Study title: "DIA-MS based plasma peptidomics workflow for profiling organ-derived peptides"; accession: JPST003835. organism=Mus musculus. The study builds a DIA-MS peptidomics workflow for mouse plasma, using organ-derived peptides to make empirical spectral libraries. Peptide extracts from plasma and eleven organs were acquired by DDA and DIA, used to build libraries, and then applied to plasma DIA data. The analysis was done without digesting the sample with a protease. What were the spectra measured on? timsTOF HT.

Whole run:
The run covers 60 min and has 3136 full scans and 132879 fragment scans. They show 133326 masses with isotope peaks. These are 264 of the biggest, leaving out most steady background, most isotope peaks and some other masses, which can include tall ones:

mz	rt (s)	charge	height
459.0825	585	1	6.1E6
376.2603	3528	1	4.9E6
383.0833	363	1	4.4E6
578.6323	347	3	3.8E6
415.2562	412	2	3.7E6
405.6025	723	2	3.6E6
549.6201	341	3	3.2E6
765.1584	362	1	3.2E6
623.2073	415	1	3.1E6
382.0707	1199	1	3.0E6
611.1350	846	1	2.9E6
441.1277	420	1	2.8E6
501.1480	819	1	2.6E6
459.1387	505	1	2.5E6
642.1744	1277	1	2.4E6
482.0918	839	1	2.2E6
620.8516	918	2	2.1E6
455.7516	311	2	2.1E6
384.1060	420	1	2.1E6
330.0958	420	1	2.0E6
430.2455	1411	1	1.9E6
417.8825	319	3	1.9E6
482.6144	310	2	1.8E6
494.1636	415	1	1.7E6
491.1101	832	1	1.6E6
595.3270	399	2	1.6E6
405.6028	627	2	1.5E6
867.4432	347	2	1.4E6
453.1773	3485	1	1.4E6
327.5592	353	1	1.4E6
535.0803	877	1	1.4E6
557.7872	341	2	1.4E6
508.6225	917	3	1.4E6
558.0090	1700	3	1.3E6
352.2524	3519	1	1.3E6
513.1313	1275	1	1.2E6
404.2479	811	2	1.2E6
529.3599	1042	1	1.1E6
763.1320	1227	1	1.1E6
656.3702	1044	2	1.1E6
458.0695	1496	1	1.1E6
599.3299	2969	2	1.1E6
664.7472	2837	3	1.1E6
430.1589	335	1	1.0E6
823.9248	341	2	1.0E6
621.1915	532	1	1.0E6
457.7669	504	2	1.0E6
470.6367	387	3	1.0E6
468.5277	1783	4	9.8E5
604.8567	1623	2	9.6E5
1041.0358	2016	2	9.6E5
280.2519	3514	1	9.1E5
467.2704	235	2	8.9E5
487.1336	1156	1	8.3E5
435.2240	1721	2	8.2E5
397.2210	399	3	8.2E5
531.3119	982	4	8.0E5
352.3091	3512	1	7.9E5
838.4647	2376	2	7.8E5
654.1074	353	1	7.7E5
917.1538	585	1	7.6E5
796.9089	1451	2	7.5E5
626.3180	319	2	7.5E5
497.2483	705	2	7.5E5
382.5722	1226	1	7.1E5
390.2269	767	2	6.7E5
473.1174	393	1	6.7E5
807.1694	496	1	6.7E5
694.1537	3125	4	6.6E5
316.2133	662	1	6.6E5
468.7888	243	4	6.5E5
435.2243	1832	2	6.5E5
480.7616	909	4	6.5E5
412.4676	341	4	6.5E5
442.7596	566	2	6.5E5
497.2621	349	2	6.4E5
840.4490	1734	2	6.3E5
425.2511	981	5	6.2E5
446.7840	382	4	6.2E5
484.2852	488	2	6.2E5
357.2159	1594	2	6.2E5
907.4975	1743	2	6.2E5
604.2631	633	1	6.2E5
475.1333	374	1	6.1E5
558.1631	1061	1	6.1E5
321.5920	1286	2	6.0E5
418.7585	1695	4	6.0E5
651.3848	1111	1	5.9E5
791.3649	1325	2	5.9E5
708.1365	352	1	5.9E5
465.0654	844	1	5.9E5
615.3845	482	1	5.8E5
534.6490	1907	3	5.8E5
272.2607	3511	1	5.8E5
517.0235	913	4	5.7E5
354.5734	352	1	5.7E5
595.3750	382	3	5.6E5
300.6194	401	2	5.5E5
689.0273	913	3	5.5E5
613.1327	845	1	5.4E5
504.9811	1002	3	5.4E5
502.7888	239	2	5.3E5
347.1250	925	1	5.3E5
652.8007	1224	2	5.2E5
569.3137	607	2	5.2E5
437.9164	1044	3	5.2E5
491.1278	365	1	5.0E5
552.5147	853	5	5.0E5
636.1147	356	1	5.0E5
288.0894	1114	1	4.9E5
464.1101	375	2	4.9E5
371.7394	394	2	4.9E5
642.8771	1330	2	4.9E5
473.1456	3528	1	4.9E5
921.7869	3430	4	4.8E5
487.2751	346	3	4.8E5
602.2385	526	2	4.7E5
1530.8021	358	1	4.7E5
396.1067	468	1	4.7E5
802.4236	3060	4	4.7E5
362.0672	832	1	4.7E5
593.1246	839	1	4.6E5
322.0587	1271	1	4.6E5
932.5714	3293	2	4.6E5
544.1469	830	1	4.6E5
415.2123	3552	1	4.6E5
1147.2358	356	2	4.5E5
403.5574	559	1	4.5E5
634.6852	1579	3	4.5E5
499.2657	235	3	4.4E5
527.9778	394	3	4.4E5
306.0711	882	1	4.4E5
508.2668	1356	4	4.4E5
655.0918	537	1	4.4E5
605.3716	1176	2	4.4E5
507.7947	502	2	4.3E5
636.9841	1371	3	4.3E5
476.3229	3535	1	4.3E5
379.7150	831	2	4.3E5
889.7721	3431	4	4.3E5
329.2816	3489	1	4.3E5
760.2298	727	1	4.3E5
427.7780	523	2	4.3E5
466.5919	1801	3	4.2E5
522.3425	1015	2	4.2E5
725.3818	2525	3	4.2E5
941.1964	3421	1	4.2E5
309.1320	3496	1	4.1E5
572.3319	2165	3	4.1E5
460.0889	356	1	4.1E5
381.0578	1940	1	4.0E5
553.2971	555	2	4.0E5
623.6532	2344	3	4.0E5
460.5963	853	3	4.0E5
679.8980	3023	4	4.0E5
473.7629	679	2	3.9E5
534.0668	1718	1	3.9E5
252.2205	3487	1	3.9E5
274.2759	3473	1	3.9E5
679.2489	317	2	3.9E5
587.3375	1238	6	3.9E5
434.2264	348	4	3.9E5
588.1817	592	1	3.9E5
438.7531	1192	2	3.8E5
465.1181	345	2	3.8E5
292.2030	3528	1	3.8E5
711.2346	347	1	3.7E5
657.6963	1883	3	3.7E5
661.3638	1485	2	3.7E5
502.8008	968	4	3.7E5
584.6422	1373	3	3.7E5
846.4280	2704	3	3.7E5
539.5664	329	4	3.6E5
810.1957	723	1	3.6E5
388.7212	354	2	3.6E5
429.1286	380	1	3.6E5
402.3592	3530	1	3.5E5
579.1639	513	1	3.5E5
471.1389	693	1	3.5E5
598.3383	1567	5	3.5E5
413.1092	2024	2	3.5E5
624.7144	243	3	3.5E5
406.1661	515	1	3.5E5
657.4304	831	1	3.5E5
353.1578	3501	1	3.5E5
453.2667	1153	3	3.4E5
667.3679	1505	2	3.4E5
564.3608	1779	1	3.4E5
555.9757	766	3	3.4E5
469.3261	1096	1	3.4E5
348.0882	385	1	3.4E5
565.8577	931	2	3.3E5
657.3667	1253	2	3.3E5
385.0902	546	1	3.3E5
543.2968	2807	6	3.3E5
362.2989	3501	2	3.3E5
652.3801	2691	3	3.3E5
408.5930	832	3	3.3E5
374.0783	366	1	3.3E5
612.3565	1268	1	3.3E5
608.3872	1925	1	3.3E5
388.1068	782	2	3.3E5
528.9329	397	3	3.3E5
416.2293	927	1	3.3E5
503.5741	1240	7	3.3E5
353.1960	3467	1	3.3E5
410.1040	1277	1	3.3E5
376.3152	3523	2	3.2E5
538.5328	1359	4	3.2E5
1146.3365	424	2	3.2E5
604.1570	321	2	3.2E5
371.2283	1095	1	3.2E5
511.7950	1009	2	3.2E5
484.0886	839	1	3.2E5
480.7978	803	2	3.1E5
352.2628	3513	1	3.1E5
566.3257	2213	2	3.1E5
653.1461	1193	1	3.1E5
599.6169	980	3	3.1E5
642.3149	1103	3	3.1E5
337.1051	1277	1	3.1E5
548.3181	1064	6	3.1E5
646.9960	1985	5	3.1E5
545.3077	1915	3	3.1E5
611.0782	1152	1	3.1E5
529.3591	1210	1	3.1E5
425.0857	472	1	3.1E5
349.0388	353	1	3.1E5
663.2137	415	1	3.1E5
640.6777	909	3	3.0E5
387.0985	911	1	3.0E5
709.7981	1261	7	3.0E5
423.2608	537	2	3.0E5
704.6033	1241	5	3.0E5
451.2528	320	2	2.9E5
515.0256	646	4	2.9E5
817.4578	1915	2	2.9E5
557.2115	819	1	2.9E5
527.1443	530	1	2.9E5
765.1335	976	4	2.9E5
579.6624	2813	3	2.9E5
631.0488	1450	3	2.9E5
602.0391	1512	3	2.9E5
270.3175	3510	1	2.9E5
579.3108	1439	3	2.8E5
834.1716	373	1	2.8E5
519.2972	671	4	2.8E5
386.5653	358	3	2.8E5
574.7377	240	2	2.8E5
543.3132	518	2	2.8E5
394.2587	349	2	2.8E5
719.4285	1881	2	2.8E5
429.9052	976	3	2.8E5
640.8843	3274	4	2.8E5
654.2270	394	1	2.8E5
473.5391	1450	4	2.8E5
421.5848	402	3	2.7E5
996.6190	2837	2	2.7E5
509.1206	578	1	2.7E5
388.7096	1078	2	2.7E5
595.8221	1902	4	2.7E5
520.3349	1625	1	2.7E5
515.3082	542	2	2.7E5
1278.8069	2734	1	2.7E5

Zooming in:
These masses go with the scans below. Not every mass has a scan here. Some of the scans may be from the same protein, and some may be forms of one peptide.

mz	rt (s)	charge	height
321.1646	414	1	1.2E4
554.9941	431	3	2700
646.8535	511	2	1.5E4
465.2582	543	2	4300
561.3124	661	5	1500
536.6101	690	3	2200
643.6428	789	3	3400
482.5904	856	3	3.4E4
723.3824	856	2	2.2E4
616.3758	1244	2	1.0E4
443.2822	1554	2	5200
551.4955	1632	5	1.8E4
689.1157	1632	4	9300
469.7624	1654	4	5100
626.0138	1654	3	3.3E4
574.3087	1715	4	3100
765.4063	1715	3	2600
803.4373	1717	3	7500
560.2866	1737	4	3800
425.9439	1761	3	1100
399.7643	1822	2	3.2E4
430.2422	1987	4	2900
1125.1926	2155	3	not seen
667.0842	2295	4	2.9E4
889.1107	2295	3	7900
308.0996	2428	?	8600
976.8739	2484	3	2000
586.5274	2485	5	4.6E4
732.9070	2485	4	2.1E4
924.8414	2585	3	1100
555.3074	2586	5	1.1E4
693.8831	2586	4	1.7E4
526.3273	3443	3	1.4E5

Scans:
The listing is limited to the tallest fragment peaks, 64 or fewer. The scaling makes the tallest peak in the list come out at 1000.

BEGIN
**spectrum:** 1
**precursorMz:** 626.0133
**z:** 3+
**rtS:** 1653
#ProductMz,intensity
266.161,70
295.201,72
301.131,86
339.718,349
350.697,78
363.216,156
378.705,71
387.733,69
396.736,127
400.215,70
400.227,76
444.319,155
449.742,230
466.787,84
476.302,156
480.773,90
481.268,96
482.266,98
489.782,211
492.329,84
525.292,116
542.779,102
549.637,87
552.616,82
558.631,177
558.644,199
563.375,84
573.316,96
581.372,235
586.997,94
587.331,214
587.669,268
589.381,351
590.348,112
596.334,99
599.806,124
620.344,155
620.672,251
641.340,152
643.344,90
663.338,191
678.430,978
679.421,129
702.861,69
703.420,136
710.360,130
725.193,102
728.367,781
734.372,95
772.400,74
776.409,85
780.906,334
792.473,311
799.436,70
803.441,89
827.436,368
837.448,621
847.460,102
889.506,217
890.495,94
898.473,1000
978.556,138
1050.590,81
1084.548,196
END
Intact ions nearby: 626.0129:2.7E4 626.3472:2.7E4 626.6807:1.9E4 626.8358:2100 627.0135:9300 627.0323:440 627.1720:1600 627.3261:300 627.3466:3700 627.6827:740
Best hit: GIQRADSVAWNPHKLLA (99%)
Source protein: Cysteine sulfinic acid decarboxylase (Csad, Q9DBE0)
Assigned peaks: 444.319 -> y4, 581.372 -> y5, 678.430 -> y6, 339.718 -> y6^2, 792.473 -> y7, 396.736 -> y7^2, 978.556 -> y8, 489.782 -> y8^2, 525.292 -> y9^2, 641.340 -> b6, 728.367 -> b7, 827.436 -> b8, 898.473 -> b9, 449.742 -> b9^2, 1084.548 -> b10, 542.779 -> b10^2, 599.806 -> b11^2, 780.906 -> b14^2, 837.448 -> b15^2, 481.268 -> y8-NH3^2, 702.861 -> y13-NH3^2, 710.360 -> b7-H2O, 772.400 -> b14-NH3^2, 620.344 -> p-NH3^3, 266.161 -> HK internal, 301.131 -> WN internal, 363.216 -> PHK internal, 476.302 -> PHKL internal, 492.329 -> HKLL internal, 589.381 -> PHKLL internal

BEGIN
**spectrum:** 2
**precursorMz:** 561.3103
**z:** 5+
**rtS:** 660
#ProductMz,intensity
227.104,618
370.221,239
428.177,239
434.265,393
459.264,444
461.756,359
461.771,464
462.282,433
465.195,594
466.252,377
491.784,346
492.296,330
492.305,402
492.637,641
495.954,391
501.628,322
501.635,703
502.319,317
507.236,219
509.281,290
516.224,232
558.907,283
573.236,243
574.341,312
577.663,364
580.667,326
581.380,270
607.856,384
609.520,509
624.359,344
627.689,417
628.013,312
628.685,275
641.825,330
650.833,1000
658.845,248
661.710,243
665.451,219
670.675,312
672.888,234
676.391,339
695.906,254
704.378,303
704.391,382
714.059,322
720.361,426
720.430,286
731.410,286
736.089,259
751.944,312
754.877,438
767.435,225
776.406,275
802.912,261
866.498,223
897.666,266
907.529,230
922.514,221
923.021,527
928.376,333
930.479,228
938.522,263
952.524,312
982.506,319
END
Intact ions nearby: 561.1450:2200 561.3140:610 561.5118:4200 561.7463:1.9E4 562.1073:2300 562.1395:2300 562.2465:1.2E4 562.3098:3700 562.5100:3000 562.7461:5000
Best hit: SRSSKTFKPKKNIPEGSHQYELLK (60%); other (40%)
Source protein: MOB kinase activator 1A (Mob1a, Q921Y0) (or a close relative), if the peptide is right
Assigned peaks: 502.319 -> y4, 509.281 -> y8^2, 650.833 -> y11^2, 627.689 -> y16^3, 922.514 -> b8, 461.756 -> b8^2, 574.341 -> b10^2, 751.944 -> b13^2, 501.635 -> b13^3, 641.825 -> y11-H2O^2, 776.406 -> b7-H2O, 516.224 -> SHQY internal, 581.380 -> PKKNI internal

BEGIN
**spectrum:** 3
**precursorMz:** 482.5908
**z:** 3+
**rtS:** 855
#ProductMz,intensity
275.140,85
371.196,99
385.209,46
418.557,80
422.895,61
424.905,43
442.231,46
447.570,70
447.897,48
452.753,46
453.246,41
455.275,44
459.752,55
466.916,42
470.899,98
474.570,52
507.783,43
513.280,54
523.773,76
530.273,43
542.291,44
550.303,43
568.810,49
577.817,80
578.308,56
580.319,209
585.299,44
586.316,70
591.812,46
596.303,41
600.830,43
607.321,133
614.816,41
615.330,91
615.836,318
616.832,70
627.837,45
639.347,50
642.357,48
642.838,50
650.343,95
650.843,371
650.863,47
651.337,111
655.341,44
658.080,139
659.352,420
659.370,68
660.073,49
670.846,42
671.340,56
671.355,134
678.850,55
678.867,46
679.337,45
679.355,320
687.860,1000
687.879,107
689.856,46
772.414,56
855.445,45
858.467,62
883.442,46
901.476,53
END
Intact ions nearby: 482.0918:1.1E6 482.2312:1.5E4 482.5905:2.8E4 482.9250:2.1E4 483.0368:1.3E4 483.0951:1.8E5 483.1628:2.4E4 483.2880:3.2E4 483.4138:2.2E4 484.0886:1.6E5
Best hit: AGSALNRMKELQQ (99%)
Source protein: Aconitate hydratase, mitochondrial (Aco2, Q99KI0)
Assigned peaks: 275.140 -> y2, 523.773 -> y8^2, 580.319 -> y9^2, 615.836 -> y10^2, 659.352 -> y11^2, 687.860 -> y12^2, 586.316 -> b11^2, 650.343 -> b12^2, 371.196 -> y3-NH3, 607.321 -> y10-NH3^2, 650.843 -> y11-NH3^2, 678.850 -> y12-H2O^2, 679.355 -> y12-NH3^2, 455.275 -> ALNR internal

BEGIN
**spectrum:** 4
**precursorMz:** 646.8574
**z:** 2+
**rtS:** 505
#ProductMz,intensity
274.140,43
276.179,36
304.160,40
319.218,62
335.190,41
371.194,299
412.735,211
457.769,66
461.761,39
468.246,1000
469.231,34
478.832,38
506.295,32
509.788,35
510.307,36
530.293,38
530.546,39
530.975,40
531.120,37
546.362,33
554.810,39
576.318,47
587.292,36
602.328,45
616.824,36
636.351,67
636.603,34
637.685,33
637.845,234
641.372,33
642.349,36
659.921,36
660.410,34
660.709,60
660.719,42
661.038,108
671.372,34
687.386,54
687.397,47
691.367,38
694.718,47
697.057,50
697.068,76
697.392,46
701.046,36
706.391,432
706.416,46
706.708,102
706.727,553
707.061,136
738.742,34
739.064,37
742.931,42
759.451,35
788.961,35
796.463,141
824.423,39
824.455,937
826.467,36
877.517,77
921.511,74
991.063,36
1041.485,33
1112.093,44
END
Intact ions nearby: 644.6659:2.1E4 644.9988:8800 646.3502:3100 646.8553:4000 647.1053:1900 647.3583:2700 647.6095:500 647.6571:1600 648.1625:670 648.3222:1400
Best hit: unidentified

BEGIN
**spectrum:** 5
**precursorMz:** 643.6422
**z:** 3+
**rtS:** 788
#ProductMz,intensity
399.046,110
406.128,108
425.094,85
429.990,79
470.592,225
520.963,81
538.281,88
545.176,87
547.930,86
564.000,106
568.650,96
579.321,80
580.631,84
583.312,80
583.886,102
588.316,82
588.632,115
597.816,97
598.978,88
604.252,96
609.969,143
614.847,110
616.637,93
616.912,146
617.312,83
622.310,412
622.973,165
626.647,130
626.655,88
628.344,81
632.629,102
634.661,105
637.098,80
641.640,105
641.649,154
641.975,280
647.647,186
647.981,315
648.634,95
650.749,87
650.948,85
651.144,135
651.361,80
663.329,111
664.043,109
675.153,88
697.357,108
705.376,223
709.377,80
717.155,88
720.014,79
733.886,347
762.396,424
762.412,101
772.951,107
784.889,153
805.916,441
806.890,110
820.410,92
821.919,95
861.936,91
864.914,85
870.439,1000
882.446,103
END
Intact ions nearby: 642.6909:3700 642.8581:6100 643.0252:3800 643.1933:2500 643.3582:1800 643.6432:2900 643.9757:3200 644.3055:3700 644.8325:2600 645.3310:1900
Best hit: (ac)-M(ox)ESGGPGNYSAAARRPLH (90%)
Source protein: Aminopeptidase B (Rnpep, Q8VCT3)
Assigned peaks: 628.344 -> y11^2, 705.376 -> y13^2, 733.886 -> y14^2, 762.396 -> y15^2, 805.916 -> y16^2, 870.439 -> y17^2, 406.128 -> b3, 861.936 -> y17-NH3^2, 622.310 -> p-CH4SO^3

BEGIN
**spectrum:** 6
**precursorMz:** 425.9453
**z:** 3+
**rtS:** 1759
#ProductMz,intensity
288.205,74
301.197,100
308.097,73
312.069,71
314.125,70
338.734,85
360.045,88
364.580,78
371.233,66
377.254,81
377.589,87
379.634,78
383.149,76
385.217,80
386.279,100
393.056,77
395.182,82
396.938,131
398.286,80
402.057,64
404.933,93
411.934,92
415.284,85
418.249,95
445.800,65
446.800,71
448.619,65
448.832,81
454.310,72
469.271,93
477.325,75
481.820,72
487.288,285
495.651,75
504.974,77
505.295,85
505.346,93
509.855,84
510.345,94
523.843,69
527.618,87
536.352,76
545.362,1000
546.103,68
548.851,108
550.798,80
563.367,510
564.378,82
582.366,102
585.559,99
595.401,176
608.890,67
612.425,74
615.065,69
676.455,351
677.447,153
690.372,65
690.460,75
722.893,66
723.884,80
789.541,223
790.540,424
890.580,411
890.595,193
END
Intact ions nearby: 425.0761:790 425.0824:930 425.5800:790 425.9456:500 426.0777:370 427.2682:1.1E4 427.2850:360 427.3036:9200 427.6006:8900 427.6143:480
Best hit: SVAKTILKRLF (99%)
Source protein: MOB kinase activator 1A (Mob1a, Q921Y0) (or a close relative)
Assigned peaks: 563.367 -> y4, 676.455 -> y5, 338.734 -> y5^2, 789.541 -> y6, 890.580 -> y7, 445.800 -> y7^2, 545.362 -> y9^2, 487.288 -> b5, 418.249 -> y3-NH3, 536.352 -> y9-H2O^2, 469.271 -> b5-H2O, 582.366 -> b6-H2O, 398.286 -> LKR internal

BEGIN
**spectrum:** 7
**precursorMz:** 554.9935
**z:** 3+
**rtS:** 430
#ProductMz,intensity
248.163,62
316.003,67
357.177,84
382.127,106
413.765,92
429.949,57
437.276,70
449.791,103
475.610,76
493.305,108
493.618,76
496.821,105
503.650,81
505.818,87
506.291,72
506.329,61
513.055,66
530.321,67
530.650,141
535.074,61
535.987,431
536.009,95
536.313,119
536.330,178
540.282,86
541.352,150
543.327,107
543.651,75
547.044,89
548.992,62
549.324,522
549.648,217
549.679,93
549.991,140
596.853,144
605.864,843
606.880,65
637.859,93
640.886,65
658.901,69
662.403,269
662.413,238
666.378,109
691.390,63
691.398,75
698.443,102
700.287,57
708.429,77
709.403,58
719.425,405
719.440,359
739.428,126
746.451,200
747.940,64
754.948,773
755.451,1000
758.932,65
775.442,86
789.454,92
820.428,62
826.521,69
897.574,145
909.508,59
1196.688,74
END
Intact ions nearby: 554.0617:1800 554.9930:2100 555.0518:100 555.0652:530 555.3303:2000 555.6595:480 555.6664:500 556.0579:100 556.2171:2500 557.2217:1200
Best hit: GPANLEAIAKKGKHTK (99%)
Source protein: Ethylmalonyl-CoA decarboxylase (Echdc1, Q9D9V3)
Assigned peaks: 248.163 -> y2, 698.443 -> y6, 826.521 -> y7, 413.765 -> y7^2, 897.574 -> y8, 505.818 -> y9^2, 541.352 -> y10^2, 605.864 -> y11^2, 662.413 -> y12^2, 719.425 -> y13^2, 754.948 -> y14^2, 535.987 -> y15^3, 758.932 -> b15^2, 496.821 -> y9-H2O^2, 596.853 -> y11-H2O^2, 820.428 -> b9-NH3, 548.992 -> p-H2O^3, 549.324 -> p-NH3^3, 357.177 -> NLE internal, 755.451 -> y14^2+i

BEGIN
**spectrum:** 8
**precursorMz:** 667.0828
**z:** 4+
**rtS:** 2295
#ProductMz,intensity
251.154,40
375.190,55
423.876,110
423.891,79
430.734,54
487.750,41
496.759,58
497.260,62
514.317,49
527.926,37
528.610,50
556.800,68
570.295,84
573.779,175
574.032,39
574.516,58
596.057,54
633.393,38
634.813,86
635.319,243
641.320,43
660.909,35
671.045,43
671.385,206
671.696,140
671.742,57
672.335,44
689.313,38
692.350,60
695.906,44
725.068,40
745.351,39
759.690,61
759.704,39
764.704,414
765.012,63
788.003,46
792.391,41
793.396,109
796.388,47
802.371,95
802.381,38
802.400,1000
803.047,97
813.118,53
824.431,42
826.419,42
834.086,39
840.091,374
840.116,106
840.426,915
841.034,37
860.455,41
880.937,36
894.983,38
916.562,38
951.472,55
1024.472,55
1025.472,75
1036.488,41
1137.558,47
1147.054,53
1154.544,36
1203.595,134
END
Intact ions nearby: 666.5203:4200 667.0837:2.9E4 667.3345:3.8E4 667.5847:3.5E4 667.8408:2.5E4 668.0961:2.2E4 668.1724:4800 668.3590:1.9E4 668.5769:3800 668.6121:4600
Best hit: (pyro)-QRAKVAMSHFEPSEYIRYDLLE (90%)
Source protein: Aconitate hydratase, mitochondrial (Aco2, Q99KI0)
Assigned peaks: 496.759 -> b9^2, 570.295 -> b10^2, 634.813 -> b11^2, 527.926 -> b14^3, 764.704 -> b19^3, 802.400 -> b20^3, 840.091 -> b21^3, 487.750 -> b9-H2O^2, 1137.558 -> b19-H2O^2, 497.260 -> b9^2+i, 840.426 -> b21^3+i

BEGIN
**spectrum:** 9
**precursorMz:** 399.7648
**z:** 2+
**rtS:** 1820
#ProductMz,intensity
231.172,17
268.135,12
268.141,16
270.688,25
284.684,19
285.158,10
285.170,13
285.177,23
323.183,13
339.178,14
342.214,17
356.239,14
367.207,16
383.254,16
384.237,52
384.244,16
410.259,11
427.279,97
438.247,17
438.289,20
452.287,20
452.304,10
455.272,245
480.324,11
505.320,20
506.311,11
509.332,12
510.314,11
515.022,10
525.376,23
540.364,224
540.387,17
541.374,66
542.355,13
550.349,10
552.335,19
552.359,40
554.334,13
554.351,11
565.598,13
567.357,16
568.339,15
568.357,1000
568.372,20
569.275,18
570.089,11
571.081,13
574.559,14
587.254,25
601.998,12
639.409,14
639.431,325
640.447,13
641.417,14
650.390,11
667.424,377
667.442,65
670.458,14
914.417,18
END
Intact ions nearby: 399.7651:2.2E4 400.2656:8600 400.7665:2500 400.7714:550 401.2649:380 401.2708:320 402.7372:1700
Best hit: RAGVALVL (65%); GARVALVL (15%); other (20%)
Source protein: Thioredoxin domain-containing protein 16 (Txndc16, Q7TN22), if the peptide is right
Assigned peaks (first sequence): 231.172 -> y2, 285.170 -> b3, 384.237 -> b4, 455.272 -> b5, 568.357 -> b6, 284.684 -> b6^2, 667.424 -> b7, 268.141 -> b3-NH3, 367.207 -> b4-NH3, 438.247 -> b5-NH3, 550.349 -> b6-H2O, 650.390 -> b7-NH3, 427.279 -> a5, 540.364 -> a6, 639.431 -> a7

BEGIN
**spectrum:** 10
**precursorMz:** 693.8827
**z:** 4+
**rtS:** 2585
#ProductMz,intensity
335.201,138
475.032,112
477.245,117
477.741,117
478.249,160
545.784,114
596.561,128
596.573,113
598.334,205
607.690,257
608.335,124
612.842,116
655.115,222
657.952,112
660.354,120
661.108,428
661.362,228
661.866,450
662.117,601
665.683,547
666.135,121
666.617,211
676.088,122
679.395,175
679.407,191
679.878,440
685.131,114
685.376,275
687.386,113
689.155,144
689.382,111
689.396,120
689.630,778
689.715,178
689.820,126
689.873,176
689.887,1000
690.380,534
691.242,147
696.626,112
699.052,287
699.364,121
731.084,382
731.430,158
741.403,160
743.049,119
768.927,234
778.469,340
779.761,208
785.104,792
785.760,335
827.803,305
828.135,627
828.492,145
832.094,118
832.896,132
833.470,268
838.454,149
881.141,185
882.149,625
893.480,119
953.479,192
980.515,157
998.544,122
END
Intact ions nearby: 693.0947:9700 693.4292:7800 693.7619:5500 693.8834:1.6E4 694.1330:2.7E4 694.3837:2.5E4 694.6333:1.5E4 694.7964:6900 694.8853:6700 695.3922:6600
Best hit: GAYKYIQELWRKKQSDVMRFLL (90%)
Source protein: Large ribosomal subunit protein eL15 (Rpl15, Q9CZM2)
Assigned peaks: 679.395 -> y5, 778.469 -> y6, 893.480 -> y7, 980.515 -> y8, 785.104 -> y18^3, 827.803 -> y19^3, 882.149 -> y20^3, 661.866 -> y20^4, 953.479 -> b8, 477.245 -> b8^2, 768.927 -> b12^2, 598.334 -> b14^3, 665.683 -> b16^3, 881.141 -> b21^3, 545.784 -> y9-H2O^2, 689.382 -> p-H2O^4, 689.630 -> p-NH3^4, 662.117 -> y20^4+i, 828.135 -> y19^3+i

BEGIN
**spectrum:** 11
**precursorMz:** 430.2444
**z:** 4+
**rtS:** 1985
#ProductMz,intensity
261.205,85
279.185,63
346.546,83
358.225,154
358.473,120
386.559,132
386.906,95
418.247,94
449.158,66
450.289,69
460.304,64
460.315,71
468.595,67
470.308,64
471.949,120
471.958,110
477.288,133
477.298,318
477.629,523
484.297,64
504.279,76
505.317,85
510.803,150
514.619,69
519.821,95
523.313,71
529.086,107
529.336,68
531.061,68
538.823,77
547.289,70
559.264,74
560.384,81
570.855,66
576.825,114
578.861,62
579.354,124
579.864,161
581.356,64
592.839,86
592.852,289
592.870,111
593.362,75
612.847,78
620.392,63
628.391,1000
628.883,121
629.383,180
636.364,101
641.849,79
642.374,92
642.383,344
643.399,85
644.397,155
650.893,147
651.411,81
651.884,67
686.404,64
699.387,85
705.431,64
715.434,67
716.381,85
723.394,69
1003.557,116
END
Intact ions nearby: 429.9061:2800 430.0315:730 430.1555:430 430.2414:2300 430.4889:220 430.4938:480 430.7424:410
Best hit: not identified

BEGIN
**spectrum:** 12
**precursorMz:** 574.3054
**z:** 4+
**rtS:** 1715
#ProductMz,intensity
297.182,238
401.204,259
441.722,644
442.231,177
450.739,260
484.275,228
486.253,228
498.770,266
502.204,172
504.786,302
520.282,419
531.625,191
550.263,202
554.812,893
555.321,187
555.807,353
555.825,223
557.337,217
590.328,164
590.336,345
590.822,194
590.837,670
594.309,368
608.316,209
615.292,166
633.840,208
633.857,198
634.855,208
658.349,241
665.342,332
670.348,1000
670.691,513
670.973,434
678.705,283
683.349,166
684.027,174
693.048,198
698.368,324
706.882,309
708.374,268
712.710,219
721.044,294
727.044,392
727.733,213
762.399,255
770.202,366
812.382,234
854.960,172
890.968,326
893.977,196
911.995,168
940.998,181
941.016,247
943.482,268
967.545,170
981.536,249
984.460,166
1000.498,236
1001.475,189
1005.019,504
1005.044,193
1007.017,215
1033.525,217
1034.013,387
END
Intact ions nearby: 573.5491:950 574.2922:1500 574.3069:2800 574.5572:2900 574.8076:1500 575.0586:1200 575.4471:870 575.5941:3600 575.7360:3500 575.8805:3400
Best hit: KPREDGAQLLASQEKELDLGP (99%)
Source protein: Large ribosomal subunit protein mL65 (Mrps30, Q9D0G0)
Assigned peaks: 401.204 -> y4, 450.739 -> y8^2, 706.882 -> y13^2, 683.349 -> b6, 441.722 -> b8^2, 554.812 -> b10^2, 590.328 -> b11^2, 633.840 -> b12^2, 762.399 -> b14^2, 890.968 -> b16^2, 594.309 -> b16^3, 1005.019 -> b18^2, 670.348 -> b18^3, 727.044 -> b20^3, 442.231 -> y8-NH3^2, 698.368 -> y13-NH3^2, 608.316 -> b5-H2O, 665.342 -> b6-H2O, 486.253 -> KELD internal

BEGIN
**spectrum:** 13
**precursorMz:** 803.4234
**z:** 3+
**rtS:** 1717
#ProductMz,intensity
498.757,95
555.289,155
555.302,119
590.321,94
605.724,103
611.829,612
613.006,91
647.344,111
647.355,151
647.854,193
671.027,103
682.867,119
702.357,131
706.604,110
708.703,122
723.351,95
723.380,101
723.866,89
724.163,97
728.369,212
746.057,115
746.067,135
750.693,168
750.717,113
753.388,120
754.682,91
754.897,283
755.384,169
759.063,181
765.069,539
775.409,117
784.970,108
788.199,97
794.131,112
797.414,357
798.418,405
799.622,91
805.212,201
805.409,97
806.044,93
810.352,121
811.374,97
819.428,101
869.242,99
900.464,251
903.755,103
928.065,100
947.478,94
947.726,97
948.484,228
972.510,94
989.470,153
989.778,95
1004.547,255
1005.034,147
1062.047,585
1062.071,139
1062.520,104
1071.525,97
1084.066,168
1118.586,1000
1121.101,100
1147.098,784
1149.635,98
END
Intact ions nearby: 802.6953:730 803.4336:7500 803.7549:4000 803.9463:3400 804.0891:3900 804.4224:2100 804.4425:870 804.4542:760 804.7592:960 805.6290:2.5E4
Against scan 12, this peptide measures about 114.06 Da heavier. Moved by the same mass, divided by the ion's charge: that scan's b10^2 to 611.829 (b11^2 here), b11^2 to 647.344 (b12^2 here), b14^2 to 819.428 (b15^2 here), b18^2 to 1062.047 (b19^2 here).
Best hit: NKPREDGAQLLASQEKELDLGP (90%)
Source protein: Large ribosomal subunit protein mL65 (Mrps30, Q9D0G0)
Assigned peaks: 900.464 -> y8, 555.289 -> b10^2, 611.829 -> b11^2, 647.344 -> b12^2, 754.897 -> b14^2, 819.428 -> b15^2, 1062.047 -> b19^2, 1118.586 -> b20^2, 1147.098 -> b21^2, 948.484 -> y18-NH3^2, 723.351 -> b6-NH3, 797.414 -> p-H2O^3

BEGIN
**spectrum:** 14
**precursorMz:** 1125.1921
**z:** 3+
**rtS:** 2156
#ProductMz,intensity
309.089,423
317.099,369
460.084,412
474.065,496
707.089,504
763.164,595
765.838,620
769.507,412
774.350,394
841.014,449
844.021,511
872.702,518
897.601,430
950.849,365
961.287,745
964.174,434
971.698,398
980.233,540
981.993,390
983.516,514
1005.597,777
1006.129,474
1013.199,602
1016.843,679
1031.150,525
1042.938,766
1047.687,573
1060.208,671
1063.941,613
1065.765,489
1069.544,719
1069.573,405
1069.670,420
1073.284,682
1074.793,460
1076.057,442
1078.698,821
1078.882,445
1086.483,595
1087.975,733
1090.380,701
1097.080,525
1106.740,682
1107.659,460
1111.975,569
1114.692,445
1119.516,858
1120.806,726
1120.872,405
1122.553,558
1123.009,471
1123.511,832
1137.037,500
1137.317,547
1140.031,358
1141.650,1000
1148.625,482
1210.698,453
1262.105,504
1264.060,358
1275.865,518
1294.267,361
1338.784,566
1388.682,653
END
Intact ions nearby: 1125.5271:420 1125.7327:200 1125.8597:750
Best hit: unassigned

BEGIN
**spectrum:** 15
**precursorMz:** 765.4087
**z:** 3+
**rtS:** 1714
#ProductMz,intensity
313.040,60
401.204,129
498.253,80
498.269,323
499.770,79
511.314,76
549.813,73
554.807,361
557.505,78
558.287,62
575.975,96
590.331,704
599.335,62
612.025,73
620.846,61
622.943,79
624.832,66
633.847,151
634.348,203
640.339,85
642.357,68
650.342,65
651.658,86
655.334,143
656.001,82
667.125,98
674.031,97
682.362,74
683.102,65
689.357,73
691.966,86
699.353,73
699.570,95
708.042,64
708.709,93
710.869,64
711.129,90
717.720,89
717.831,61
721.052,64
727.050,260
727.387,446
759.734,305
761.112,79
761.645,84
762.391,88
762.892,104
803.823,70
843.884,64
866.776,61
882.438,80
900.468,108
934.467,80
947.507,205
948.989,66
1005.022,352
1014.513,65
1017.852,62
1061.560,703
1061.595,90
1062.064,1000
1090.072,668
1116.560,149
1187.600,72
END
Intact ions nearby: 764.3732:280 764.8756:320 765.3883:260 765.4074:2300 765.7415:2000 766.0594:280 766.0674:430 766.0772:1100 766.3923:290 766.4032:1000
The same neutral mass as scan 12, in a different charge state and at about the same time. The peaks in common include scan 12's b10^2, b11^2, b12^2, b14^2, b18^2 and y4.
Best hit: KPREDGAQLLASQEKELDLGP (99%)
Source protein: Large ribosomal subunit protein mL65 (Mrps30, Q9D0G0)
Assigned peaks: 401.204 -> y4, 900.468 -> y8, 558.287 -> y10^2, 650.342 -> y12^2, 882.438 -> b8, 498.269 -> b9^2, 554.807 -> b10^2, 590.331 -> b11^2, 633.847 -> b12^2, 762.391 -> b14^2, 947.507 -> b17^2, 1005.022 -> b18^2, 1061.560 -> b19^2, 1090.072 -> b20^2, 624.832 -> b12-H2O^2, 689.357 -> b13-NH3^2, 759.734 -> p-NH3^3, 634.348 -> b12^2+i, 762.892 -> b14^2+i, 1062.064 -> b19^2+i

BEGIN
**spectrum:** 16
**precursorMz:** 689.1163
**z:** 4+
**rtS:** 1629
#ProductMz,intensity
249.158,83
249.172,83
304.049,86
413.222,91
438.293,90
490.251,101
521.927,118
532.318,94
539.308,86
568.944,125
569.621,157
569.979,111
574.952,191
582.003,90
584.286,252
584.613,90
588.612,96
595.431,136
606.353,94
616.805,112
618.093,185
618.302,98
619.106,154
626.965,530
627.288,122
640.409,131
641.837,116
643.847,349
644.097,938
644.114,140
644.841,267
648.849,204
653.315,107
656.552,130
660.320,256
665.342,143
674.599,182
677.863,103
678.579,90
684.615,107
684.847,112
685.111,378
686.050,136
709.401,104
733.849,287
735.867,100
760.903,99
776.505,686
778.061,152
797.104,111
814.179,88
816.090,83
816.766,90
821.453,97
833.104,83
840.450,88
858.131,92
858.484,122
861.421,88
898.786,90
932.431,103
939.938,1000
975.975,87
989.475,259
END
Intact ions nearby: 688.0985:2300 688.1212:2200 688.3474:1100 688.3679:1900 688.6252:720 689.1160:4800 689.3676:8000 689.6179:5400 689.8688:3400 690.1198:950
Best hit: RTAAYGHFGRDSFPWEVPKKLKY (90%)
Source protein: S-adenosylmethionine synthase isoform type-2 (Mat2a, Q3THS6)
Assigned peaks: 776.505 -> y6, 438.293 -> y7^2, 616.805 -> b11^2, 660.320 -> b12^2, 733.849 -> b13^2, 521.927 -> b14^3, 939.938 -> b16^2, 626.965 -> b16^3, 989.475 -> b17^2, 858.131 -> b22^3, 709.401 -> y11-NH3^2, 684.615 -> p-H2O^4, 595.431 -> PKKLK internal

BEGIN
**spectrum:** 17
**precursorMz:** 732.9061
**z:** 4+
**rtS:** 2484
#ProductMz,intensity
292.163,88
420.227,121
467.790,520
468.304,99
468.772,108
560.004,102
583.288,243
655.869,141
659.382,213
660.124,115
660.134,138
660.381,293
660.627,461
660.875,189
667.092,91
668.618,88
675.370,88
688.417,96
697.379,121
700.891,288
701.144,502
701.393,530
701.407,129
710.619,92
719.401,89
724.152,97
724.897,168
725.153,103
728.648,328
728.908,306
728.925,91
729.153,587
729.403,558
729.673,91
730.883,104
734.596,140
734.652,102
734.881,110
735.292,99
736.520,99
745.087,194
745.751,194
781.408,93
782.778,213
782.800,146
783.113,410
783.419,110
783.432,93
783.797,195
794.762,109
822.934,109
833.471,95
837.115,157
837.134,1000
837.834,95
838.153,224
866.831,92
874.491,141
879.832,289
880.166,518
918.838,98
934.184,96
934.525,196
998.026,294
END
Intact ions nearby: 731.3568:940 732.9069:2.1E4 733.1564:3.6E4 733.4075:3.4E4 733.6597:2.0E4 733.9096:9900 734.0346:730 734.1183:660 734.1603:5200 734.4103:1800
Compared with scan 10, the neutral mass is about 156.09 Da heavier. Shifted by that mass, divided by the ion's charge: scan 10's y18^3 to 837.134 (y19^3 here), y19^3 to 879.832 (y20^3 here), y20^3 to 934.184 (y21^3 here), y20^4 to 700.891 (y21^4 here).
Best hit: GAYKYIQELWRKKQSDVMRFLLR (90%)
Source protein: Large ribosomal subunit protein eL15 (Rpl15, Q9CZM2)
Assigned peaks: 467.790 -> y7^2, 659.382 -> y15^3, 745.087 -> y17^3, 782.778 -> y18^3, 837.134 -> y19^3, 879.832 -> y20^3, 660.124 -> y20^4, 934.184 -> y21^3, 700.891 -> y21^4, 420.227 -> b4, 583.288 -> b5, 998.026 -> b16^2, 918.838 -> b22^3, 728.648 -> p-NH3^4, 660.381 -> y20^4+i, 660.627 -> y20^4+2i, 660.875 -> y20^4+3i, 701.144 -> y21^4+i, 701.393 -> y21^4+2i, 783.113 -> y18^3+i, 880.166 -> y20^3+i, 934.525 -> y21^3+i

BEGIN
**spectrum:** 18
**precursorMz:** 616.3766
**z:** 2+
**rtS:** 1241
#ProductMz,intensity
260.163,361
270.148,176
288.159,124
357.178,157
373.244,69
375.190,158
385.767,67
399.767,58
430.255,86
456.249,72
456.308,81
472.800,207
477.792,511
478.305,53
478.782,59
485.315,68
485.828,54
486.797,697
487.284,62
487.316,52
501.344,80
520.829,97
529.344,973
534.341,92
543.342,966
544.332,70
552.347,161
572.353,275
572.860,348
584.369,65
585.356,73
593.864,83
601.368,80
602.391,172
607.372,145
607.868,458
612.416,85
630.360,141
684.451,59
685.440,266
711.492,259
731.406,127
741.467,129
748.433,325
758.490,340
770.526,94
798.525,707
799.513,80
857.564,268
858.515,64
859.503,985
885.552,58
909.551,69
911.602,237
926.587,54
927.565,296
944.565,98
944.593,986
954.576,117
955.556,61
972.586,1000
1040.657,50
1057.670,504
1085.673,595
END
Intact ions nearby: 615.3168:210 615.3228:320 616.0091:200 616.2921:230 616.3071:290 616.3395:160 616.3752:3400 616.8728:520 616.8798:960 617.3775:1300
Best hit: SSLSVRTKLLQ (99%)
Source protein: Ethylmalonyl-CoA decarboxylase (Echdc1, Q9D9V3)
Assigned peaks: 260.163 -> y2, 373.244 -> y3, 501.344 -> y4, 602.391 -> y5, 758.490 -> y6, 857.564 -> y7, 944.593 -> y8, 472.800 -> y8^2, 1057.670 -> y9, 529.344 -> y9^2, 572.860 -> y10^2, 288.159 -> b3, 375.190 -> b4, 630.360 -> b6, 731.406 -> b7, 859.503 -> b8, 430.255 -> b8^2, 972.586 -> b9, 486.797 -> b9^2, 1085.673 -> b10, 543.342 -> b10^2, 585.356 -> y5-NH3, 741.467 -> y6-NH3, 926.587 -> y8-H2O, 927.565 -> y8-NH3, 1040.657 -> y9-NH3, 520.829 -> y9-NH3^2, 270.148 -> b3-H2O, 357.178 -> b4-H2O, 456.249 -> b5-H2O, 954.576 -> b9-H2O, 955.556 -> b9-NH3, 477.792 -> b9-H2O^2, 534.341 -> b10-H2O^2, 607.372 -> p-H2O^2, 607.868 -> p-NH3^2

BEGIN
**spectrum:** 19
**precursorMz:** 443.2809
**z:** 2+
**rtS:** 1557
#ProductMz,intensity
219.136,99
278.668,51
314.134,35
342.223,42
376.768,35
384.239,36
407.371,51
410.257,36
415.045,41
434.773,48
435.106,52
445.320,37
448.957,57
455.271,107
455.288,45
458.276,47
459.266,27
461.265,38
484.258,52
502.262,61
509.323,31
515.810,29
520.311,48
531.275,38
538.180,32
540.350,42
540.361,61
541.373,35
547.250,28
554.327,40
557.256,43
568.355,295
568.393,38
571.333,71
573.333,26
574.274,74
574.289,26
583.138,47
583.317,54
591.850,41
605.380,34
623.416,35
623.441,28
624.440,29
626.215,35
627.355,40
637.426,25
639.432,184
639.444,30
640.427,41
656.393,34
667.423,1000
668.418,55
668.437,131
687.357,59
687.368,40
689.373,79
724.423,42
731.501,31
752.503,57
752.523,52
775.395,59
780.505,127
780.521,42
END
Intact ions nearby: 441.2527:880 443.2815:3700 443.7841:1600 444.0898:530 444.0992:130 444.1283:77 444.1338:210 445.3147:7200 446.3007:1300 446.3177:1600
Best hit: GARVALVLS (90%)
Source protein: Glutamine amidotransferase-like class 1 domain-containing protein 3, mitochondrial (Gatd3, Q9D172)
Assigned peaks: 219.136 -> y2, 384.239 -> b4, 455.271 -> b5, 568.355 -> b6, 667.423 -> b7, 780.505 -> b8, 540.361 -> a6, 639.432 -> a7

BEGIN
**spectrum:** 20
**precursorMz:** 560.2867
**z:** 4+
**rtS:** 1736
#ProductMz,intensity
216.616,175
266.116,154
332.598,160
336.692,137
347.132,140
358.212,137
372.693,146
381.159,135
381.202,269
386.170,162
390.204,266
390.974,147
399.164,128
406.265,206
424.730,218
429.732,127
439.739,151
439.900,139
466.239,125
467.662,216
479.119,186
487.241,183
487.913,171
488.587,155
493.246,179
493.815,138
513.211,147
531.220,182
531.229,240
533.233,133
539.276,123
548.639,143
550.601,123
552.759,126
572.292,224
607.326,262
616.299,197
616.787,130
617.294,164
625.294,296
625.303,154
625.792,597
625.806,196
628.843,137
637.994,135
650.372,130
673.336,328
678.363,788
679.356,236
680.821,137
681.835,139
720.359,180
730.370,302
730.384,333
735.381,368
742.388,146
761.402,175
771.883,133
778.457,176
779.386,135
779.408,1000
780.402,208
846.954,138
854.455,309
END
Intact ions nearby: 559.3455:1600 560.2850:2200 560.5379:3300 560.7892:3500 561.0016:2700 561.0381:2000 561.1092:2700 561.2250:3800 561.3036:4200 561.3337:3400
Best hit: TM(ox)RFNIPTGTNLPPVTFTSQ (50%); other (50%)
Source protein: Transcriptional regulator ATRX (Atrx, Q61687), if the peptide is right
Assigned peaks: 779.386 -> b6, 625.303 -> b11^2, 730.370 -> b13^2, 616.299 -> b11-H2O^2, 616.787 -> b11-NH3^2, 673.336 -> b12-NH3^2, 617.294 -> b11-NH3^2+i, 625.806 -> b11^2+i

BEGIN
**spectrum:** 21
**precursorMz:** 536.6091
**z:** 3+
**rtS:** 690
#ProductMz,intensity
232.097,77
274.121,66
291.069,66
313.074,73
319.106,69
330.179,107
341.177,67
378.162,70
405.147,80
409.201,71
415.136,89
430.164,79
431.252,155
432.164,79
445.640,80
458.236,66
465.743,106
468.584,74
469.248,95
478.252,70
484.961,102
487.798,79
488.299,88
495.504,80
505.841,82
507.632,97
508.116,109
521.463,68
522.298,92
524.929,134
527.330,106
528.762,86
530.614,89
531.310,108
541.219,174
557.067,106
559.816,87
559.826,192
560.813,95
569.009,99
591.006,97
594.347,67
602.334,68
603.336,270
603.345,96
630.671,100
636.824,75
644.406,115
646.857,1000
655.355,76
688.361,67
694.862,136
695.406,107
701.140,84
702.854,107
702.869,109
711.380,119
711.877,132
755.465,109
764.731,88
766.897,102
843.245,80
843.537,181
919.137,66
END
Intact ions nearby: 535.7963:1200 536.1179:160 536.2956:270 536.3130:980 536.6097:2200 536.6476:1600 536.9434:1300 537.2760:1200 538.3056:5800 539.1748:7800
Best hit: GEESSGSMAKVKERL (99%)
Source protein: Actin-histidine N-methyltransferase (Setd3, Q91WC0)
Assigned peaks: 644.406 -> y5, 843.537 -> y7, 487.798 -> y8^2, 531.310 -> y9^2, 559.826 -> y10^2, 603.336 -> y11^2, 646.857 -> y12^2, 711.380 -> y13^2, 527.330 -> y4-H2O, 755.465 -> y6-NH3, 522.298 -> y9-H2O^2, 702.854 -> y13-NH3^2, 766.897 -> y14-H2O^2, 530.614 -> p-H2O^3, 488.299 -> y8^2+i, 711.877 -> y13^2+i

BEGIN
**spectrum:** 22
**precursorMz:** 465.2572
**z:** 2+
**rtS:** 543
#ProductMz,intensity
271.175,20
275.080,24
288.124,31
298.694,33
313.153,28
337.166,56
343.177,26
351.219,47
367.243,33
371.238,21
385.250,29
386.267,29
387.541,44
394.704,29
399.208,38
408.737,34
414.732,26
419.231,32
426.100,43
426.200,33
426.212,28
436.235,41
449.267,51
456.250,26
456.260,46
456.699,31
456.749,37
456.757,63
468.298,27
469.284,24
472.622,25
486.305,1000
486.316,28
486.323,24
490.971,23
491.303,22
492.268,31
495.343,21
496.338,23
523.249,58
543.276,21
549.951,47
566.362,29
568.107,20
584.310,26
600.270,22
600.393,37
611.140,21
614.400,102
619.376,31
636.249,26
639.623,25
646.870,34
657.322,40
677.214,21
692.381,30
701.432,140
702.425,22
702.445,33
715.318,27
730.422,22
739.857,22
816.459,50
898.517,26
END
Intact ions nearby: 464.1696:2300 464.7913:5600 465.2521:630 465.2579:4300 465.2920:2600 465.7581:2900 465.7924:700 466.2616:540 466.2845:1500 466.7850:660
Best hit: (ac)-ADSKPLRT (99%)
Source protein: Cysteine sulfinic acid decarboxylase (Csad, Q9DBE0)
Assigned peaks: 486.305 -> y4, 614.400 -> y5, 701.432 -> y6, 351.219 -> y6^2, 816.459 -> y7, 408.737 -> y7^2, 371.238 -> y3-H2O, 468.298 -> y4-H2O, 426.200 -> b4-H2O, 523.249 -> b5-H2O, 456.250 -> p-H2O^2, 367.243 -> PLR internal, 495.343 -> KPLR internal

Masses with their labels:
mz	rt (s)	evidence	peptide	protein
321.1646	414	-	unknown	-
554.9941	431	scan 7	GPANLEAIAKKGKHTK	Echdc1
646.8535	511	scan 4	unknown	-
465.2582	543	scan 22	(ac)-ADSKPLRT	Csad
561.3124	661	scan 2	SRSSKTFKPKKNIPEGSHQYELLK (uncertain)	Mob1a (or a close relative), if the peptide is right
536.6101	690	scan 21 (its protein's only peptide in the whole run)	GEESSGSMAKVKERL	Setd3 (rests on one peptide)
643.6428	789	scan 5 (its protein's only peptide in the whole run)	(ac)-M(ox)ESGGPGNYSAAARRPLH	Rnpep (rests on one peptide)
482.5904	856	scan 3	AGSALNRMKELQQ	Aco2
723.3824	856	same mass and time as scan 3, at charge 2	AGSALNRMKELQQ	Aco2
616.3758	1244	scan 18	SSLSVRTKLLQ	Echdc1
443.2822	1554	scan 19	GARVALVLS	Gatd3
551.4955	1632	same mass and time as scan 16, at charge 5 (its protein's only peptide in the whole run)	RTAAYGHFGRDSFPWEVPKKLKY	Mat2a (rests on one peptide)
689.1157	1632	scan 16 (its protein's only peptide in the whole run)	RTAAYGHFGRDSFPWEVPKKLKY	Mat2a (rests on one peptide)
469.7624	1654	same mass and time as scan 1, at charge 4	GIQRADSVAWNPHKLLA	Csad
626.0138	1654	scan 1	GIQRADSVAWNPHKLLA	Csad
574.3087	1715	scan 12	KPREDGAQLLASQEKELDLGP	Mrps30
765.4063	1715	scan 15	KPREDGAQLLASQEKELDLGP	Mrps30
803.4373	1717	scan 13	NKPREDGAQLLASQEKELDLGP	Mrps30
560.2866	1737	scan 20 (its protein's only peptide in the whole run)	TM(ox)RFNIPTGTNLPPVTFTSQ (only a guess)	Atrx, if the peptide is right (rests on one peptide)
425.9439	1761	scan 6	SVAKTILKRLF	Mob1a (or a close relative)
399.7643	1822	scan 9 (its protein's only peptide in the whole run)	RAGVALVL (uncertain)	Txndc16, if the peptide is right (rests on one peptide)
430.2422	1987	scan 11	unknown	-
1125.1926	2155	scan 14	unknown	-
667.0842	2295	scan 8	(pyro)-QRAKVAMSHFEPSEYIRYDLLE	Aco2
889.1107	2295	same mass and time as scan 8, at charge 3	(pyro)-QRAKVAMSHFEPSEYIRYDLLE	Aco2
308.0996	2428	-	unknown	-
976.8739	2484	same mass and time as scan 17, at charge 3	GAYKYIQELWRKKQSDVMRFLLR	Rpl15
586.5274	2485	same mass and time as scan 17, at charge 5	GAYKYIQELWRKKQSDVMRFLLR	Rpl15
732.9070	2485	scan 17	GAYKYIQELWRKKQSDVMRFLLR	Rpl15
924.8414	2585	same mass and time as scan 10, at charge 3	GAYKYIQELWRKKQSDVMRFLL	Rpl15
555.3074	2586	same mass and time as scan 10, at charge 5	GAYKYIQELWRKKQSDVMRFLL	Rpl15
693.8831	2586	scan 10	GAYKYIQELWRKKQSDVMRFLL	Rpl15
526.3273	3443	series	probably a PEG-type polymer or detergent, one of a series with steps of C2H4O	-

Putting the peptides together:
- Scans 1 and 22: 2 peptides of Cysteine sulfinic acid decarboxylase (Csad, Q9DBE0). These scans cover residues 2-9 and 292-308 of its 493 residues.
- Scans 3 and 8: 2 peptides of Aconitate hydratase, mitochondrial (Aco2, Q99KI0). These scans cover residues 28-49 and 768-780 of its 780 residues.
- Scans 7 and 18: 2 peptides of Ethylmalonyl-CoA decarboxylase (Echdc1, Q9D9V3). These scans cover residues 31-41 and 307-322 of its 322 residues.
- Scans 10 and 17: 2 peptides of Large ribosomal subunit protein eL15 (Rpl15, Q9CZM2). These scans cover residues 2-24 of its 204 residues.
- Scans 12, 13 and 15: 2 peptides of Large ribosomal subunit protein mL65 (Mrps30, Q9D0G0). These scans cover residues 421-442 of its 442 residues.